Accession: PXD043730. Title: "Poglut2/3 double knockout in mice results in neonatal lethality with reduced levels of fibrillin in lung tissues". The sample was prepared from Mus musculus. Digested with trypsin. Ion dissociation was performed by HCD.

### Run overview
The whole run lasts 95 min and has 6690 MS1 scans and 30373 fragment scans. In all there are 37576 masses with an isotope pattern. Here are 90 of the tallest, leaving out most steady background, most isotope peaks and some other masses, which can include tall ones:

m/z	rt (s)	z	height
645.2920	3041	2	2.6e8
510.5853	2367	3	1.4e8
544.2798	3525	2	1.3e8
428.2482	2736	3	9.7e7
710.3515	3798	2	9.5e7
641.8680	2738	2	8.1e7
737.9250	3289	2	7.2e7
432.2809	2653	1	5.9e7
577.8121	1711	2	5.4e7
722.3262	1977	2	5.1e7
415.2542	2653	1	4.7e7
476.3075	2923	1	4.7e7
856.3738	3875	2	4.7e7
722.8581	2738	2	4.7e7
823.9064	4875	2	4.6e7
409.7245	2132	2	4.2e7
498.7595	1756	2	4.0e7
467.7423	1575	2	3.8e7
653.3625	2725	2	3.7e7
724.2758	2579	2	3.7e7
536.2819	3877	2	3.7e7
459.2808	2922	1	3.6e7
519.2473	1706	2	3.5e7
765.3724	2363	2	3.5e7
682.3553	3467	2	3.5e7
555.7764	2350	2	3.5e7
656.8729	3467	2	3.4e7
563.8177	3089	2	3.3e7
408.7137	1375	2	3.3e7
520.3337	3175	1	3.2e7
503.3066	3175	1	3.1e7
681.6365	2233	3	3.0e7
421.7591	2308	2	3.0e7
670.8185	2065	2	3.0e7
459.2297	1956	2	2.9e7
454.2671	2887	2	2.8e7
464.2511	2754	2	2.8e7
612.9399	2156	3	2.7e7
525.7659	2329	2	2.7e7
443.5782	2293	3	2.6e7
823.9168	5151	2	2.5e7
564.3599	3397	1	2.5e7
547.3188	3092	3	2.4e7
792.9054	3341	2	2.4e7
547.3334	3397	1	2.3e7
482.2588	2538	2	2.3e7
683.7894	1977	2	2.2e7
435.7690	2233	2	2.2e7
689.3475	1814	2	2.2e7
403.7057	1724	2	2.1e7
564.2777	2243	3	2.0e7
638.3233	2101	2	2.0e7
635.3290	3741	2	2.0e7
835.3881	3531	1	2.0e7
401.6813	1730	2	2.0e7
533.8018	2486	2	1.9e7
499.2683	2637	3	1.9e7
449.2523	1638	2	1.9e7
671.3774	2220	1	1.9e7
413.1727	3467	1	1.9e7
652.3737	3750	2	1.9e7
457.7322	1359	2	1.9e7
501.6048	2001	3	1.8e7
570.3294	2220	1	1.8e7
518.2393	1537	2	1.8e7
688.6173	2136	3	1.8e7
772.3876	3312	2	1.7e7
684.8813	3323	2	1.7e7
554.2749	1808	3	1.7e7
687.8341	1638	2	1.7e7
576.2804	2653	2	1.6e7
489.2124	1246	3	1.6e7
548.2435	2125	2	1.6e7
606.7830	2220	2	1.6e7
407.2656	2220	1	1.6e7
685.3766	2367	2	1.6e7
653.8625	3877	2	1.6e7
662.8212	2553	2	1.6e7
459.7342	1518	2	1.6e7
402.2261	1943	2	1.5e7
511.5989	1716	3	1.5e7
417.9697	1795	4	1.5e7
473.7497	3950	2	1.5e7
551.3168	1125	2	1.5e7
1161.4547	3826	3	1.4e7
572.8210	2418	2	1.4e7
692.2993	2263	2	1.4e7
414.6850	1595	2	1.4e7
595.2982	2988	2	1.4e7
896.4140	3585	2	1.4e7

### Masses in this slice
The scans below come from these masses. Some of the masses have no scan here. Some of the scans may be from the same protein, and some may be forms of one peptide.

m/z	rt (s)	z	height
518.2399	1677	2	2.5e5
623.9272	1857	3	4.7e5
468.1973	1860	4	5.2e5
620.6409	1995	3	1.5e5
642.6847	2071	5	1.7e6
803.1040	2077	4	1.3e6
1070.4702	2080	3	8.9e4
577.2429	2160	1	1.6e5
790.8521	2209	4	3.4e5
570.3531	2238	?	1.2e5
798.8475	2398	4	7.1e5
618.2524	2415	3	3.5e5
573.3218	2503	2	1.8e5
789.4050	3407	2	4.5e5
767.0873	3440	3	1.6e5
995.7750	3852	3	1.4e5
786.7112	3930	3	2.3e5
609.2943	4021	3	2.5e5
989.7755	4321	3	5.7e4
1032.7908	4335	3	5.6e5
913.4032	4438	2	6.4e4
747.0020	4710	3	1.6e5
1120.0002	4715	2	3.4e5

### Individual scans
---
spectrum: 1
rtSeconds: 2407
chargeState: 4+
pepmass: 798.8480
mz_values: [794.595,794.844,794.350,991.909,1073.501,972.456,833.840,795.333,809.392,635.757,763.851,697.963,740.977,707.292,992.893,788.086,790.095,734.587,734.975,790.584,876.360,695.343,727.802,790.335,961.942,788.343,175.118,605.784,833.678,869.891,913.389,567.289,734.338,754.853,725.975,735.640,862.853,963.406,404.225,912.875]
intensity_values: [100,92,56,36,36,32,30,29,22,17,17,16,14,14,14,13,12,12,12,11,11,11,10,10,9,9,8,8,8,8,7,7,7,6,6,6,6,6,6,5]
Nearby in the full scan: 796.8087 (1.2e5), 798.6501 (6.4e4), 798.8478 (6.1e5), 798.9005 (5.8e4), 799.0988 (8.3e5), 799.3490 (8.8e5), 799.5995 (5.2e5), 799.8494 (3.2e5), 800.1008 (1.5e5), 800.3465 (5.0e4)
Matched peaks: y(1) 175.118 | y(3) 404.225 | y(4) 567.289 | y(5) 695.343 | y(6) 809.392 | y(7) 972.456 | y(8) 1073.501 | y(9)++ 605.784 | y(13)++ 763.851 | y(15)++ 869.891 | y(17)++ 961.942 | b(11)++ 635.757 | b(13)++ 727.802 | b(15)++ 833.840 | b(17)++ 912.875 | b(18)++ 963.406 | b(19)++ 991.909 | b(20)+++ 707.292 | b(21)+++ 740.977 | b(22)+++ 795.333 | y(13)-H2O++ 754.853 | prec-H2O++++ 794.350 | prec-NH3++++ 794.595 | prec-NH3++++ isotope 794.844
Likeliest peptide: C[Carbamidomethyl]DN[Ammonia-loss]C[Carbamidomethyl]RRPGAAEPSPDGTTGHTYNQYTQR (35%)

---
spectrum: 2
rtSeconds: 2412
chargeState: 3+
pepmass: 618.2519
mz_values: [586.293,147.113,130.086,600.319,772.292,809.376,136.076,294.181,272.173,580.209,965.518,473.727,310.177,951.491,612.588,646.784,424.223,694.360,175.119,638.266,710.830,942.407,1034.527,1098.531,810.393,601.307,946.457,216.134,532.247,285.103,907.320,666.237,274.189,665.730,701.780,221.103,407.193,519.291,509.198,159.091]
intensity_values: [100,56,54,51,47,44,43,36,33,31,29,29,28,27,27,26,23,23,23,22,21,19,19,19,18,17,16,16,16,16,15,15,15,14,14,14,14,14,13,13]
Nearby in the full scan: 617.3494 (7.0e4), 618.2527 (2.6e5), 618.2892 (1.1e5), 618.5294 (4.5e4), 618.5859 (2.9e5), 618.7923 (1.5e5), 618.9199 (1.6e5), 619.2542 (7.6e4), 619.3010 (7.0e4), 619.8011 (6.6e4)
Matched peaks: y(1) 147.113 | y(2) 310.177 | y(3) 424.223 | y(6) 694.360 | y(7) 809.376 | y(8) 946.457 | y(8)++ 473.727 | y(10)++ 646.784 | y(11)++ 710.830 | y(13)+++ 532.247 | b(7) 907.320 | b(9)++ 580.209 | b(11)++ 665.730 | b(13)++ 772.292 | y(1)-NH3 130.086 | y(3)-NH3 407.193 | y(10)-NH3++ 638.266 | prec-NH3+++ 612.588 | internal-SK 216.134 | Y immonium 136.076 | W immonium 159.091 | b(11)++ isotope 666.237
Likeliest peptide: C[Pyro-carbamidomethyl]DSSKWC[Carbamidomethyl]HDNGVNYK (70%)

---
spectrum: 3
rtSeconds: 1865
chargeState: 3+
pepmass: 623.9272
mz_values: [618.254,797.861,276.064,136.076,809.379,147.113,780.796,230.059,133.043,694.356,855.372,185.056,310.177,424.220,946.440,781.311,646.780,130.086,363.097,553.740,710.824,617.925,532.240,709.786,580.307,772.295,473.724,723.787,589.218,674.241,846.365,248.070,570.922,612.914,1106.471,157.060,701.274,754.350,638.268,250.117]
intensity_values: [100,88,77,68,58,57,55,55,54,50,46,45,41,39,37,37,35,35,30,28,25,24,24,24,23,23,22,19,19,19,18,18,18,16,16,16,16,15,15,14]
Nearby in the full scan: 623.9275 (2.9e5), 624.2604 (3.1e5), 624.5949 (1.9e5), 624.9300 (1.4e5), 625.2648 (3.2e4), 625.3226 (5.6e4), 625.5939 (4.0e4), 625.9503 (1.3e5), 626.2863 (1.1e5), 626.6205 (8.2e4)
Matched peaks: y(1) 147.113 | y(2) 310.177 | y(3) 424.220 | y(5) 580.307 | y(6) 694.356 | y(7) 809.379 | y(8) 946.440 | y(8)++ 473.724 | y(9) 1106.471 | y(9)++ 553.740 | y(10)++ 646.780 | y(11)++ 710.824 | y(12)++ 754.350 | y(13)++ 797.861 | y(13)+++ 532.240 | y(14)++ 855.372 | b(2) 276.064 | b(3) 363.097 | b(11)++ 674.241 | b(12)++ 723.787 | b(13)++ 780.796 | y(1)-NH3 130.086 | y(10)-NH3++ 638.268 | y(14)-H2O++ 846.365 | b(13)-NH3++ 772.295 | a(1) 133.043 | a(2) 248.070 | prec-H2O+++ 617.925 | prec-NH3+++ 618.254 | Y immonium 136.076
Likeliest peptide: C[Carbamidomethyl]DSSKWC[Carbamidomethyl]HDNGVNYK (99%)

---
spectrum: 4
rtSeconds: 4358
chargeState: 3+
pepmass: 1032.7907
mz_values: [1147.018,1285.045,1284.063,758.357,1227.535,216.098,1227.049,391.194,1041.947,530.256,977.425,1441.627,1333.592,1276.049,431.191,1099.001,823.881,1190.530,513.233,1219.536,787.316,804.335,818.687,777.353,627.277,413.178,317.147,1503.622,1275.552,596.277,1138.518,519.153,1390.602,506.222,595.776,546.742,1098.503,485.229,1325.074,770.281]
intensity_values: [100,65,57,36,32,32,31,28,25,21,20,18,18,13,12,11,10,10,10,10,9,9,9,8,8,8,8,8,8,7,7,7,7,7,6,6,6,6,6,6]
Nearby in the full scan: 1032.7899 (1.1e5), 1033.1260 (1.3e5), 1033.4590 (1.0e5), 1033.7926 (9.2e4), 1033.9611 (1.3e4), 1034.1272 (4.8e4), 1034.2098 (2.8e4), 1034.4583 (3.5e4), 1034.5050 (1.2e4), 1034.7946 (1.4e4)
Matched peaks: y(3) 391.194 | y(4) 506.222 | y(6) 777.353 | y(10) 1190.530 | y(10)++ 595.776 | y(13)++ 758.357 | y(14)++ 823.881 | y(16)++ 977.425 | y(17)++ 1041.947 | y(18)++ 1098.503 | y(19)++ 1147.018 | y(20)++ 1227.049 | y(21)++ 1284.063 | y(22)++ 1333.592 | y(23)++ 1390.602 | b(2) 216.098 | b(3) 317.147 | b(4) 431.191 | b(5) 530.256 | b(7) 804.335 | y(19)-NH3++ 1138.518 | y(21)-NH3++ 1275.552 | y(22)-NH3++ 1325.074 | b(4)-H2O 413.178 | b(5)-NH3 513.233 | b(6)-NH3 627.277 | b(7)-NH3 787.316 | y(10)++ isotope 596.277 | y(18)++ isotope 1099.001 | y(21)-NH3++ isotope 1276.049
Likeliest peptide: TNTNVNC[Carbamidomethyl]PIEC[Carbamidomethyl]FMPLDVQADRDDSRE (99%)

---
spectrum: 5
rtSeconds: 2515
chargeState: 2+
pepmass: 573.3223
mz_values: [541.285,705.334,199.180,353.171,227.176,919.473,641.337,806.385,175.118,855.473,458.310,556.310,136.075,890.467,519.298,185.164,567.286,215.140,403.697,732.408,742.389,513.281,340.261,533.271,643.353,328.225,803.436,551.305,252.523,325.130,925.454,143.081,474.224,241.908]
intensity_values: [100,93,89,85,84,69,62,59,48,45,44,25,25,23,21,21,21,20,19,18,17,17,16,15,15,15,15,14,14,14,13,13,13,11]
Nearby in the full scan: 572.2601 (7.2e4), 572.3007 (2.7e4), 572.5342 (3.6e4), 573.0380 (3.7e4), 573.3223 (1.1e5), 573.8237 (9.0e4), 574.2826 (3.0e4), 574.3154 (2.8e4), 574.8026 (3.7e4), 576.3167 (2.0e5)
Matched peaks: y(1) 175.118 | y(7) 705.334 | y(7)++ 353.171 | y(8) 806.385 | y(8)++ 403.697 | y(9) 919.473 | b(2) 227.176 | b(3) 340.261 | y(7)-CH4SO 641.337 | y(8)-CH4SO 742.389 | y(9)-CH4SO 855.473 | a(2) 199.180 | internal-AA 143.081 | internal-LT 215.140 | internal-LLT 328.225
Likeliest peptide: ILLTPM[Oxidation]AAGSR (35%)

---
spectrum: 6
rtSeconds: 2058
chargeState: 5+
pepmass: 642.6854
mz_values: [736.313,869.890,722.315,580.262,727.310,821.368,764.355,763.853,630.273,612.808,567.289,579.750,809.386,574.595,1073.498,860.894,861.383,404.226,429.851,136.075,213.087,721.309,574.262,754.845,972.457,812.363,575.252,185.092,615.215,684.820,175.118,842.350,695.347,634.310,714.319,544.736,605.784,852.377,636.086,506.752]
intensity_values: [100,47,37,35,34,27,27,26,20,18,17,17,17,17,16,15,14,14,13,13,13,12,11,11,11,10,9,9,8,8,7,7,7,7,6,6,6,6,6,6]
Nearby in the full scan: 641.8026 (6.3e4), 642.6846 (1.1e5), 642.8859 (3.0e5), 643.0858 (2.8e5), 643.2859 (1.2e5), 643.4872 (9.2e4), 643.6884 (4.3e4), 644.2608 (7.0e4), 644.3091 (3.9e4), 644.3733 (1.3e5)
Matched peaks: y(1) 175.118 | y(3) 404.226 | y(4) 567.289 | y(5) 695.347 | y(6) 809.386 | y(7) 972.457 | y(8) 1073.498 | y(9)++ 605.784 | y(11)++ 684.820 | y(13)++ 763.853 | y(14)++ 821.368 | y(15)++ 869.890 | y(15)+++ 580.262 | b(10)++ 579.750 | b(11)+++ 429.851 | b(13)++ 736.313 | b(15)++ 842.350 | y(13)-H2O++ 754.845 | y(14)-H2O++ 812.363 | y(15)-H2O++ 860.894 | y(15)-NH3++ 861.383 | b(13)-H2O++ 727.310 | internal-PS 185.092 | internal-PD 213.087 | Y immonium 136.075 | y(13)++ isotope 764.355
Likeliest peptide: C[Carbamidomethyl]DNC[Carbamidomethyl]RRPGAAEPSPDGTTGHTYNQYTQR (99%)

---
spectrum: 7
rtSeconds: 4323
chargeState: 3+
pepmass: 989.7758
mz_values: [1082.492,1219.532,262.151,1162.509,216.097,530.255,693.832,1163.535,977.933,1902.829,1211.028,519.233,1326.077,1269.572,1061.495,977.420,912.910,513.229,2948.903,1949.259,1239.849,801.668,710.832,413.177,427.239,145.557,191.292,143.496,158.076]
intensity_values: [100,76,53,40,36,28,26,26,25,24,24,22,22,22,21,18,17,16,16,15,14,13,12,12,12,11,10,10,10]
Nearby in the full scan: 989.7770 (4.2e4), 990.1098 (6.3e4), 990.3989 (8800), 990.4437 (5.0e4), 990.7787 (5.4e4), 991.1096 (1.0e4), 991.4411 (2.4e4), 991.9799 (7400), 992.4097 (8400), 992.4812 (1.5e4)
Relative to scan 4, this peptide measures about 129.04 Da lighter. The peaks in common include that scan's b(2) and b(5). Shifted by that mass, divided by the ion's charge: that scan's y(3) to 262.151 (y(2) here), y(10) to 1061.495 (y(9) here), y(13)++ to 693.832 (y(12)++ here), y(16)++ to 912.910 (y(15)++ here), y(17)++ to 977.420 (y(16)++ here).
Matched peaks: y(2) 262.151 | y(9) 1061.495 | y(12)++ 693.832 | y(15)++ 912.910 | y(16)++ 977.420 | y(18)++ 1082.492 | y(19)++ 1162.509 | y(20)++ 1219.532 | y(22)++ 1326.077 | b(2) 216.097 | b(5) 530.255 | b(4)-H2O 413.177 | b(5)-NH3 513.229
Likeliest peptide: TNTNVNC[Carbamidomethyl]PIEC[Carbamidomethyl]FMPLDVQADRDDSR (90%)

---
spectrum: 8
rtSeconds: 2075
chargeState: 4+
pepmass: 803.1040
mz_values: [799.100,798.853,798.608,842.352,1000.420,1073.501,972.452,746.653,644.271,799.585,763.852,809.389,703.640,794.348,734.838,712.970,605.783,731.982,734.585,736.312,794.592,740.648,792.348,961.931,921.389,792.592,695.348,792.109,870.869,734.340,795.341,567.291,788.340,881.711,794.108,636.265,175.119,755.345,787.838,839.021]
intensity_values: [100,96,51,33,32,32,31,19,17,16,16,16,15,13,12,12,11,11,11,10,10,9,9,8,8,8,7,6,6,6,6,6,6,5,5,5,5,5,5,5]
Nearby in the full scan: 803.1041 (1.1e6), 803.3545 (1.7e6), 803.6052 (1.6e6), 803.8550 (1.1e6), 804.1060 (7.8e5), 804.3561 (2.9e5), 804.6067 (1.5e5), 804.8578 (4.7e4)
Same neutral mass as scan 6, in a different charge state and at about the same time. Recurring here: scan 6's y(1), y(4), y(5), y(6), y(7), y(8), y(9)++ and y(13)++.
Matched peaks: y(1) 175.119 | y(4) 567.291 | y(5) 695.348 | y(6) 809.389 | y(7) 972.452 | y(8) 1073.501 | y(9)++ 605.783 | y(13)++ 763.852 | y(17)++ 961.931 | y(26)++++ 734.340 | b(11)++ 644.271 | b(13)++ 736.312 | b(15)++ 842.352 | b(16)++ 870.869 | b(17)++ 921.389 | b(19)++ 1000.420 | b(20)+++ 712.970 | b(21)+++ 746.653 | b(23)+++ 839.021 | b(24)+++ 881.711 | y(13)-NH3++ 755.345 | prec-H2O++++ 798.608 | prec-NH3++++ 798.853 | y(26)++++ isotope 734.585 | y(26)++++ 2nd isotope 734.838 | prec-NH3++++ isotope 799.100
Likeliest peptide: C[Carbamidomethyl]DNC[Carbamidomethyl]RRPGAAEPSPDGTTGHTYNQYTQR (90%)

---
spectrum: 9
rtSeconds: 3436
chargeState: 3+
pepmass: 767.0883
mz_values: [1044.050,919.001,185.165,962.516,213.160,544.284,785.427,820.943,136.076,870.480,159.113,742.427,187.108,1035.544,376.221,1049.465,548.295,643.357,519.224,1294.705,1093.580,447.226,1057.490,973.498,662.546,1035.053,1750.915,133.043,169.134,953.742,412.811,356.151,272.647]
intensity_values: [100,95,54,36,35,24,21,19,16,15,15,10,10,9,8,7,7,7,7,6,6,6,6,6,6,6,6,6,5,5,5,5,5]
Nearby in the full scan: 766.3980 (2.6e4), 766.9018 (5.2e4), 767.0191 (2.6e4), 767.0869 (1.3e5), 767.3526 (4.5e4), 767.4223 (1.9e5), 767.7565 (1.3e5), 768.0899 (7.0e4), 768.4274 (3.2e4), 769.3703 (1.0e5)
Matched peaks: y(4) 447.226 | y(5) 544.284 | y(5)++ 272.647 | y(6) 643.357 | y(7) 742.427 | y(15)++ 785.427 | y(16)++ 820.943 | y(17)++ 870.480 | y(18)++ 919.001 | y(19)++ 962.516 | y(20)++ 1044.050 | y(21)++ 1093.580 | b(2) 213.160 | b(3) 376.221 | y(20)-H2O++ 1035.053 | y(20)-NH3++ 1035.544 | a(2) 185.165 | Y immonium 136.076
Likeliest peptide: IVYSPVAGTRPSESIVVPGNTR (99%)

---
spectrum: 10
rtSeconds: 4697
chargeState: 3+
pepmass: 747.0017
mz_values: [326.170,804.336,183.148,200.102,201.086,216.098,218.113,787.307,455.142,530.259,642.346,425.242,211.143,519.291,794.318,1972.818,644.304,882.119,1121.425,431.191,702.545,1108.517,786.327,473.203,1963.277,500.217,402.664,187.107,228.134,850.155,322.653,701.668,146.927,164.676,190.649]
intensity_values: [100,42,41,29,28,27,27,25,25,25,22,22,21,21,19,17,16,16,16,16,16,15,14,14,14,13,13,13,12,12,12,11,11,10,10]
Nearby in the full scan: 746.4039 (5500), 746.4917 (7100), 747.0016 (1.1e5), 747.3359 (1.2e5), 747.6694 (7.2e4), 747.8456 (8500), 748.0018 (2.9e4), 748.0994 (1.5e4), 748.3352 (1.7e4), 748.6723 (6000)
Relative to scan 4, the neutral mass is about 857.37 Da lighter. Recurring here: scan 4's b(2), b(4), b(5) and b(7).
Matched peaks: y(2) 218.113 | y(6) 642.346 | b(2) 216.098 | b(4) 431.191 | b(5) 530.259 | b(6) 644.304 | b(7) 804.336 | y(2)-H2O 200.102 | y(2)-NH3 201.086 | b(7)-H2O 786.327 | b(7)-NH3 787.307 | internal-PLD 326.170 | internal-PLDV 425.242 | internal-C[Carbamidomethyl]FM[Oxidation] 455.142 | internal-C[Carbamidomethyl]PIE 500.217
Likeliest peptide: TNTNVNC[Carbamidomethyl]PIEC[Carbamidomethyl]FM[Oxidation]PLDVQA (70%) or TNTNVNC[Carbamidomethyl]P[Oxidation]IEC[Carbamidomethyl]FMPLDVQA (15%)

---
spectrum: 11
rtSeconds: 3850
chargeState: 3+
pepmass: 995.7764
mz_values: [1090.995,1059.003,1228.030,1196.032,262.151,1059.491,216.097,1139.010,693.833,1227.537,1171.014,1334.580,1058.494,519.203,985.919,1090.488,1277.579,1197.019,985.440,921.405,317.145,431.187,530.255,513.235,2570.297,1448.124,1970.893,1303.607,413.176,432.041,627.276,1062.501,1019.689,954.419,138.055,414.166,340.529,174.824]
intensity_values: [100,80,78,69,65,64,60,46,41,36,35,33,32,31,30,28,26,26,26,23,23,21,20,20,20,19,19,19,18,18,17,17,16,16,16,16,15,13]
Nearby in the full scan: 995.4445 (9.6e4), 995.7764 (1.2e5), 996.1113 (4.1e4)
Matched peaks: y(2) 262.151 | y(12)++ 693.833 | y(18)++ 1090.488 | y(20)++ 1227.537 | b(2) 216.097 | b(3) 317.145 | b(4) 431.187 | b(5) 530.255 | y(18)-CH4SO++ 1058.494 | b(4)-H2O 413.176 | b(5)-NH3 513.235 | b(6)-NH3 627.276 | y(18)-CH4SO++ isotope 1059.003 | y(18)++ isotope 1090.995 | y(20)++ isotope 1228.030
Likeliest peptide: TNTNVNC[Carbamidomethyl]PIEC[Carbamidomethyl]FM[Oxidation]PLDVQADRDDSR picked at isotope +2 (65%) or TNTNVNC[Carbamidomethyl]P[Oxidation]IEC[Carbamidomethyl]FMPLDVQADRDDSR picked at isotope +2 (15%) or TNTNVNC[Carbamidomethyl]PIEC[Carbamidomethyl]FM[Oxidation]PLDVQ[Deamidated]ADRDDSR picked at isotope +1 (5%)

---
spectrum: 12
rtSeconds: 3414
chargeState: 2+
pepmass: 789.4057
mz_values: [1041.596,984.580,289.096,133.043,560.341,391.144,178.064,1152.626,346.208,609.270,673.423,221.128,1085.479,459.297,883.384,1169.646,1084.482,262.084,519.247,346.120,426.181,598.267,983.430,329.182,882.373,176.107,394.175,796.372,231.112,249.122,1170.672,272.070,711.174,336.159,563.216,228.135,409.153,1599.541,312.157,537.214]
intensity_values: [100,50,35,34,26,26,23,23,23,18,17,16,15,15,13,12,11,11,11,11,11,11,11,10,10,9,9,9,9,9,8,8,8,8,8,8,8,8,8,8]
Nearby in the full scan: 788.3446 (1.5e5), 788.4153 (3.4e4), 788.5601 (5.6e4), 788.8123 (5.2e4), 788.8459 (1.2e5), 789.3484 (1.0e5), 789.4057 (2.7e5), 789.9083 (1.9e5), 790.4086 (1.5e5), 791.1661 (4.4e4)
Matched peaks: y(3) 346.208 | y(4) 459.297 | y(5) 560.341 | y(6) 673.423 | y(9) 984.580 | y(10) 1041.596 | y(11) 1169.646 | b(2) 249.122 | b(3) 409.153 | b(4) 537.214 | y(3)-NH3 329.182 | y(11)-NH3 1152.626 | b(2)-H2O 231.112 | b(3)-H2O 391.144 | a(2) 221.128 | internal-TC[Carbamidomethyl] 262.084 | internal-C[Carbamidomethyl]Q 289.096 | internal-PVD 312.157 | internal-C[Carbamidomethyl]QG 346.120 | C(cam) immonium 133.043
Likeliest peptide: FTC[Carbamidomethyl]QGPVDITIQAK (99%)

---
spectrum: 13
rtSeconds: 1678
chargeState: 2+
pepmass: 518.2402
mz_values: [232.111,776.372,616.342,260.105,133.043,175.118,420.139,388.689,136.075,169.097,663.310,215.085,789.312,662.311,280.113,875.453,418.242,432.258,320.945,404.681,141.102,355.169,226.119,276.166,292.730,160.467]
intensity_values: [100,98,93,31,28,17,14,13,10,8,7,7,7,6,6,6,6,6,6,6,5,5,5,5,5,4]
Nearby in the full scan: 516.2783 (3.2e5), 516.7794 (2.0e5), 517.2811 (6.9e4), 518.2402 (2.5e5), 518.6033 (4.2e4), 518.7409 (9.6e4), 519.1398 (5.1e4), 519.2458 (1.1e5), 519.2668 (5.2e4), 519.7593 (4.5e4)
Matched peaks: y(1) 175.118 | y(4) 432.258 | y(6) 616.342 | y(7) 776.372 | y(7)++ 388.689 | y(8) 875.453 | b(2) 260.105 | b(3) 420.139 | a(1) 133.043 | a(2) 232.111
Likeliest peptide: C[Carbamidomethyl]VC[Carbamidomethyl]PSSGLR (99%)

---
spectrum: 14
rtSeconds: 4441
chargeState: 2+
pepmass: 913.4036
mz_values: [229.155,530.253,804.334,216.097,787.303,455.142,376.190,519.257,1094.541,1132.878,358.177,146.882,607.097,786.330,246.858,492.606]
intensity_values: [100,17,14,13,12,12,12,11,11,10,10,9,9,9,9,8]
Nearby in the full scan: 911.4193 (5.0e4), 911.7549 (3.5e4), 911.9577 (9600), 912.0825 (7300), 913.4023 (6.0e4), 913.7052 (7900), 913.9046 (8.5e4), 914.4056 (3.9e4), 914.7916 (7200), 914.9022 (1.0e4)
Relative to scan 4, this peptide measures about 1270.56 Da lighter. The peaks in common include scan 4's b(2), b(5) and b(7).
Matched peaks: y(2) 229.155 | y(3) 376.190 | b(2) 216.097 | b(5) 530.253 | b(7) 804.334 | y(3)-H2O 358.177 | b(7)-NH3 787.303 | internal-C[Carbamidomethyl]FM[Oxidation] 455.142
Likeliest peptide: TNTNVNC[Carbamidomethyl]PIEC[Carbamidomethyl]FM[Oxidation]PL (90%)

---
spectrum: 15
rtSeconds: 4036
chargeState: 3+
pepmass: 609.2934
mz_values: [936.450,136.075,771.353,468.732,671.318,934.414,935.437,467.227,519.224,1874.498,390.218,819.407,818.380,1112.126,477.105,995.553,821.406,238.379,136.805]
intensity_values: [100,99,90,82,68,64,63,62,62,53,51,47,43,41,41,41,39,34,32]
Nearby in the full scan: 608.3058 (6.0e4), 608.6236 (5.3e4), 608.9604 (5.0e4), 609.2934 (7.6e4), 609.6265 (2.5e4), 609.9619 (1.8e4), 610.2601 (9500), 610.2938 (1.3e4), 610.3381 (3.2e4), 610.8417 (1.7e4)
Matched peaks: -
Likeliest peptide: not identified

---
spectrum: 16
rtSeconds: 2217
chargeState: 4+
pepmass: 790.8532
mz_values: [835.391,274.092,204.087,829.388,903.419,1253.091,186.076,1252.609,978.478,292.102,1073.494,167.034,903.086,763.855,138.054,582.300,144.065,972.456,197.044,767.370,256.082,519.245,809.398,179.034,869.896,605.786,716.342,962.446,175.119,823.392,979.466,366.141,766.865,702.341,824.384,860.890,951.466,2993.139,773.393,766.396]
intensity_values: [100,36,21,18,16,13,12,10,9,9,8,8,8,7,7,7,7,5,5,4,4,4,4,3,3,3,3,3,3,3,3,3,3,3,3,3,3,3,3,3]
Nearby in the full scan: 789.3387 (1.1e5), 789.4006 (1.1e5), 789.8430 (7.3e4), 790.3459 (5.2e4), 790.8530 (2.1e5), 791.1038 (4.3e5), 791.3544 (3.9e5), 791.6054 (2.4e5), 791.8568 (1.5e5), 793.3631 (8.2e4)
Matched peaks: -
Likeliest peptide: no confident match

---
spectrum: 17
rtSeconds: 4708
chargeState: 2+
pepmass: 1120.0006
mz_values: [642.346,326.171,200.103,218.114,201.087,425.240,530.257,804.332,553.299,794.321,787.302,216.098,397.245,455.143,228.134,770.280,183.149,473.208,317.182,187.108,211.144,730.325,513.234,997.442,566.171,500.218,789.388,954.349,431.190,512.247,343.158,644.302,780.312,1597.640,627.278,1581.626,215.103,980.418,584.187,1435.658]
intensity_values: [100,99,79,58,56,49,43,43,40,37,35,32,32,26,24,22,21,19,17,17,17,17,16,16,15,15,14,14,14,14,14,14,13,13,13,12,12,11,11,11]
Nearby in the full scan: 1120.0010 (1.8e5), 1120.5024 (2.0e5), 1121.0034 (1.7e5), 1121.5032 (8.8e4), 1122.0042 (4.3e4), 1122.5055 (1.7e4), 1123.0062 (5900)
Against scan 14, the neutral mass is about 413.19 Da heavier. Shared peaks include scan 14's b(2), b(5) and b(7). Moved by the same mass: scan 14's y(2) to 642.346 (y(6) here), y(3) to 789.388 (y(7) here).
Matched peaks: y(2) 218.114 | y(3) 317.182 | y(6) 642.346 | y(7) 789.388 | y(12) 1435.658 | b(2) 216.098 | b(4) 431.190 | b(5) 530.257 | b(6) 644.302 | b(7) 804.332 | b(13) 1597.640 | y(2)-H2O 200.103 | y(2)-NH3 201.087 | b(5)-H2O 512.247 | b(5)-NH3 513.234 | b(6)-NH3 627.278 | b(7)-NH3 787.302 | b(9)-NH3 997.442 | internal-PI-CO 183.149 | internal-DV-CO 187.108 | internal-PI 211.144 | internal-DV 215.103 | internal-VQ 228.134 | internal-PLD 326.171 | internal-DVQ 343.158 | internal-PLDV 425.240 | internal-C[Carbamidomethyl]FM[Oxidation] 455.143 | internal-M[Oxidation]PLD 473.208 | internal-C[Carbamidomethyl]PIE 500.218 | internal-PLDVQ 553.299 | internal-EC[Carbamidomethyl]FM[Oxidation] 584.187 | internal-PIEC[Carbamidomethyl]FM[Oxidation] 794.321
Likeliest peptide: TNTNVNC[Carbamidomethyl]PIEC[Carbamidomethyl]FM[Oxidation]PLDVQA (98%)

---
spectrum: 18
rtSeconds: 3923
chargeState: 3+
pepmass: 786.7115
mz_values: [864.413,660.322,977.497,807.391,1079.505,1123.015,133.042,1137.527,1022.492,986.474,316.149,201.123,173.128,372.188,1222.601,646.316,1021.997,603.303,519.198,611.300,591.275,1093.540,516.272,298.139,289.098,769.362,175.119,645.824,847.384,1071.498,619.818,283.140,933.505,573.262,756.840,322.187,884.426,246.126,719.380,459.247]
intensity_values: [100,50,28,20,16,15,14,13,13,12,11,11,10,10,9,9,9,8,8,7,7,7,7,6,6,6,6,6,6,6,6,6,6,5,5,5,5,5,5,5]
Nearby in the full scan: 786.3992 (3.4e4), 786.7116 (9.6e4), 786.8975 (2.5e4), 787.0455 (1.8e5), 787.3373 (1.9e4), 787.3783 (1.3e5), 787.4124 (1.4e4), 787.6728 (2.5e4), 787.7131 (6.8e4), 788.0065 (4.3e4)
Matched peaks: y(1) 175.119 | y(2) 322.187 | y(3) 459.247 | y(4) 516.272 | y(5) 603.303 | y(6) 660.322 | y(7) 807.391 | y(8) 864.413 | y(9) 977.497 | y(10) 1137.527 | y(15)++ 884.426 | y(17)++ 986.474 | y(18)++ 1021.997 | y(19)++ 1079.505 | y(20)++ 1123.015 | b(2) 201.123 | b(3) 316.149 | b(6) 591.275 | b(7) 719.380 | b(9) 933.505 | b(10) 1093.540 | b(11)++ 611.300 | y(8)-NH3 847.384 | b(3)-H2O 298.139 | b(6)-H2O 573.262 | a(2) 173.128 | internal-C[Carbamidomethyl]Q 289.098 | C(cam) immonium 133.042 | y(18)++ isotope 1022.492
Likeliest peptide: LSDAGFKLTC[Carbamidomethyl]QC[Carbamidomethyl]LGFGSGHFR (99%)

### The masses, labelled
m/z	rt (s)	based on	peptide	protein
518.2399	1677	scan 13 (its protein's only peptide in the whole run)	C[Carbamidomethyl]VC[Carbamidomethyl]PSSGLR	Egfl6 (rests on one peptide)
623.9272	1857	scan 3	C[Carbamidomethyl]DSSKWC[Carbamidomethyl]HDNGVNYK	Fn1
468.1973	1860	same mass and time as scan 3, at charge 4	C[Carbamidomethyl]DSSKWC[Carbamidomethyl]HDNGVNYK	Fn1
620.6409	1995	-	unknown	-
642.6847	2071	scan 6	C[Carbamidomethyl]DNC[Carbamidomethyl]RRPGAAEPSPDGTTGHTYNQYTQR	Fn1
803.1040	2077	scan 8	C[Carbamidomethyl]DNC[Carbamidomethyl]RRPGAAEPSPDGTTGHTYNQYTQR	Fn1
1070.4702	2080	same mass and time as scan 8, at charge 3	C[Carbamidomethyl]DNC[Carbamidomethyl]RRPGAAEPSPDGTTGHTYNQYTQR	Fn1
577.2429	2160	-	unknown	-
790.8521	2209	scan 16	unknown	-
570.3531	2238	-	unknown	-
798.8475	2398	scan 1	C[Carbamidomethyl]DN[Ammonia-loss]C[Carbamidomethyl]RRPGAAEPSPDGTTGHTYNQYTQR (only a guess)	Fn1, if the peptide is right
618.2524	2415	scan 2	C[Pyro-carbamidomethyl]DSSKWC[Carbamidomethyl]HDNGVNYK (uncertain)	Fn1, if the peptide is right
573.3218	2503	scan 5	ILLTPM[Oxidation]AAGSR (only a guess)	Col12a1, if the peptide is right
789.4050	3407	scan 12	FTC[Carbamidomethyl]QGPVDITIQAK	Slit2
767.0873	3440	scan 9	IVYSPVAGTRPSESIVVPGNTR	Col12a1
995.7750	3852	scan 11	TNTNVNC[Carbamidomethyl]PIEC[Carbamidomethyl]FM[Oxidation]PLDVQADRDDSR picked at isotope +2 (modification uncertain)	Fn1
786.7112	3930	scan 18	LSDAGFKLTC[Carbamidomethyl]QC[Carbamidomethyl]LGFGSGHFR	Fn1
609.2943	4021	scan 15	unknown	-
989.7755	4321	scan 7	TNTNVNC[Carbamidomethyl]PIEC[Carbamidomethyl]FMPLDVQADRDDSR	Fn1
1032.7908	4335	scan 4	TNTNVNC[Carbamidomethyl]PIEC[Carbamidomethyl]FMPLDVQADRDDSRE	Fn1
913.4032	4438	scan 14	TNTNVNC[Carbamidomethyl]PIEC[Carbamidomethyl]FM[Oxidation]PL	Fn1
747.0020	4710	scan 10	TNTNVNC[Carbamidomethyl]PIEC[Carbamidomethyl]FM[Oxidation]PLDVQA (site uncertain)	Fn1
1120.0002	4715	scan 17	TNTNVNC[Carbamidomethyl]PIEC[Carbamidomethyl]FM[Oxidation]PLDVQA	Fn1

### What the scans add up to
- Scans 3, 4, 6, 7, 8, 10, 11, 14, 17 and 18: 7 peptides of Fibronectin (Fn1, P11276). These scans cover residues 2314-2349, 2420-2447 and 2452-2477 of its 2477 residues. Scans 1 and 2 may belong here too.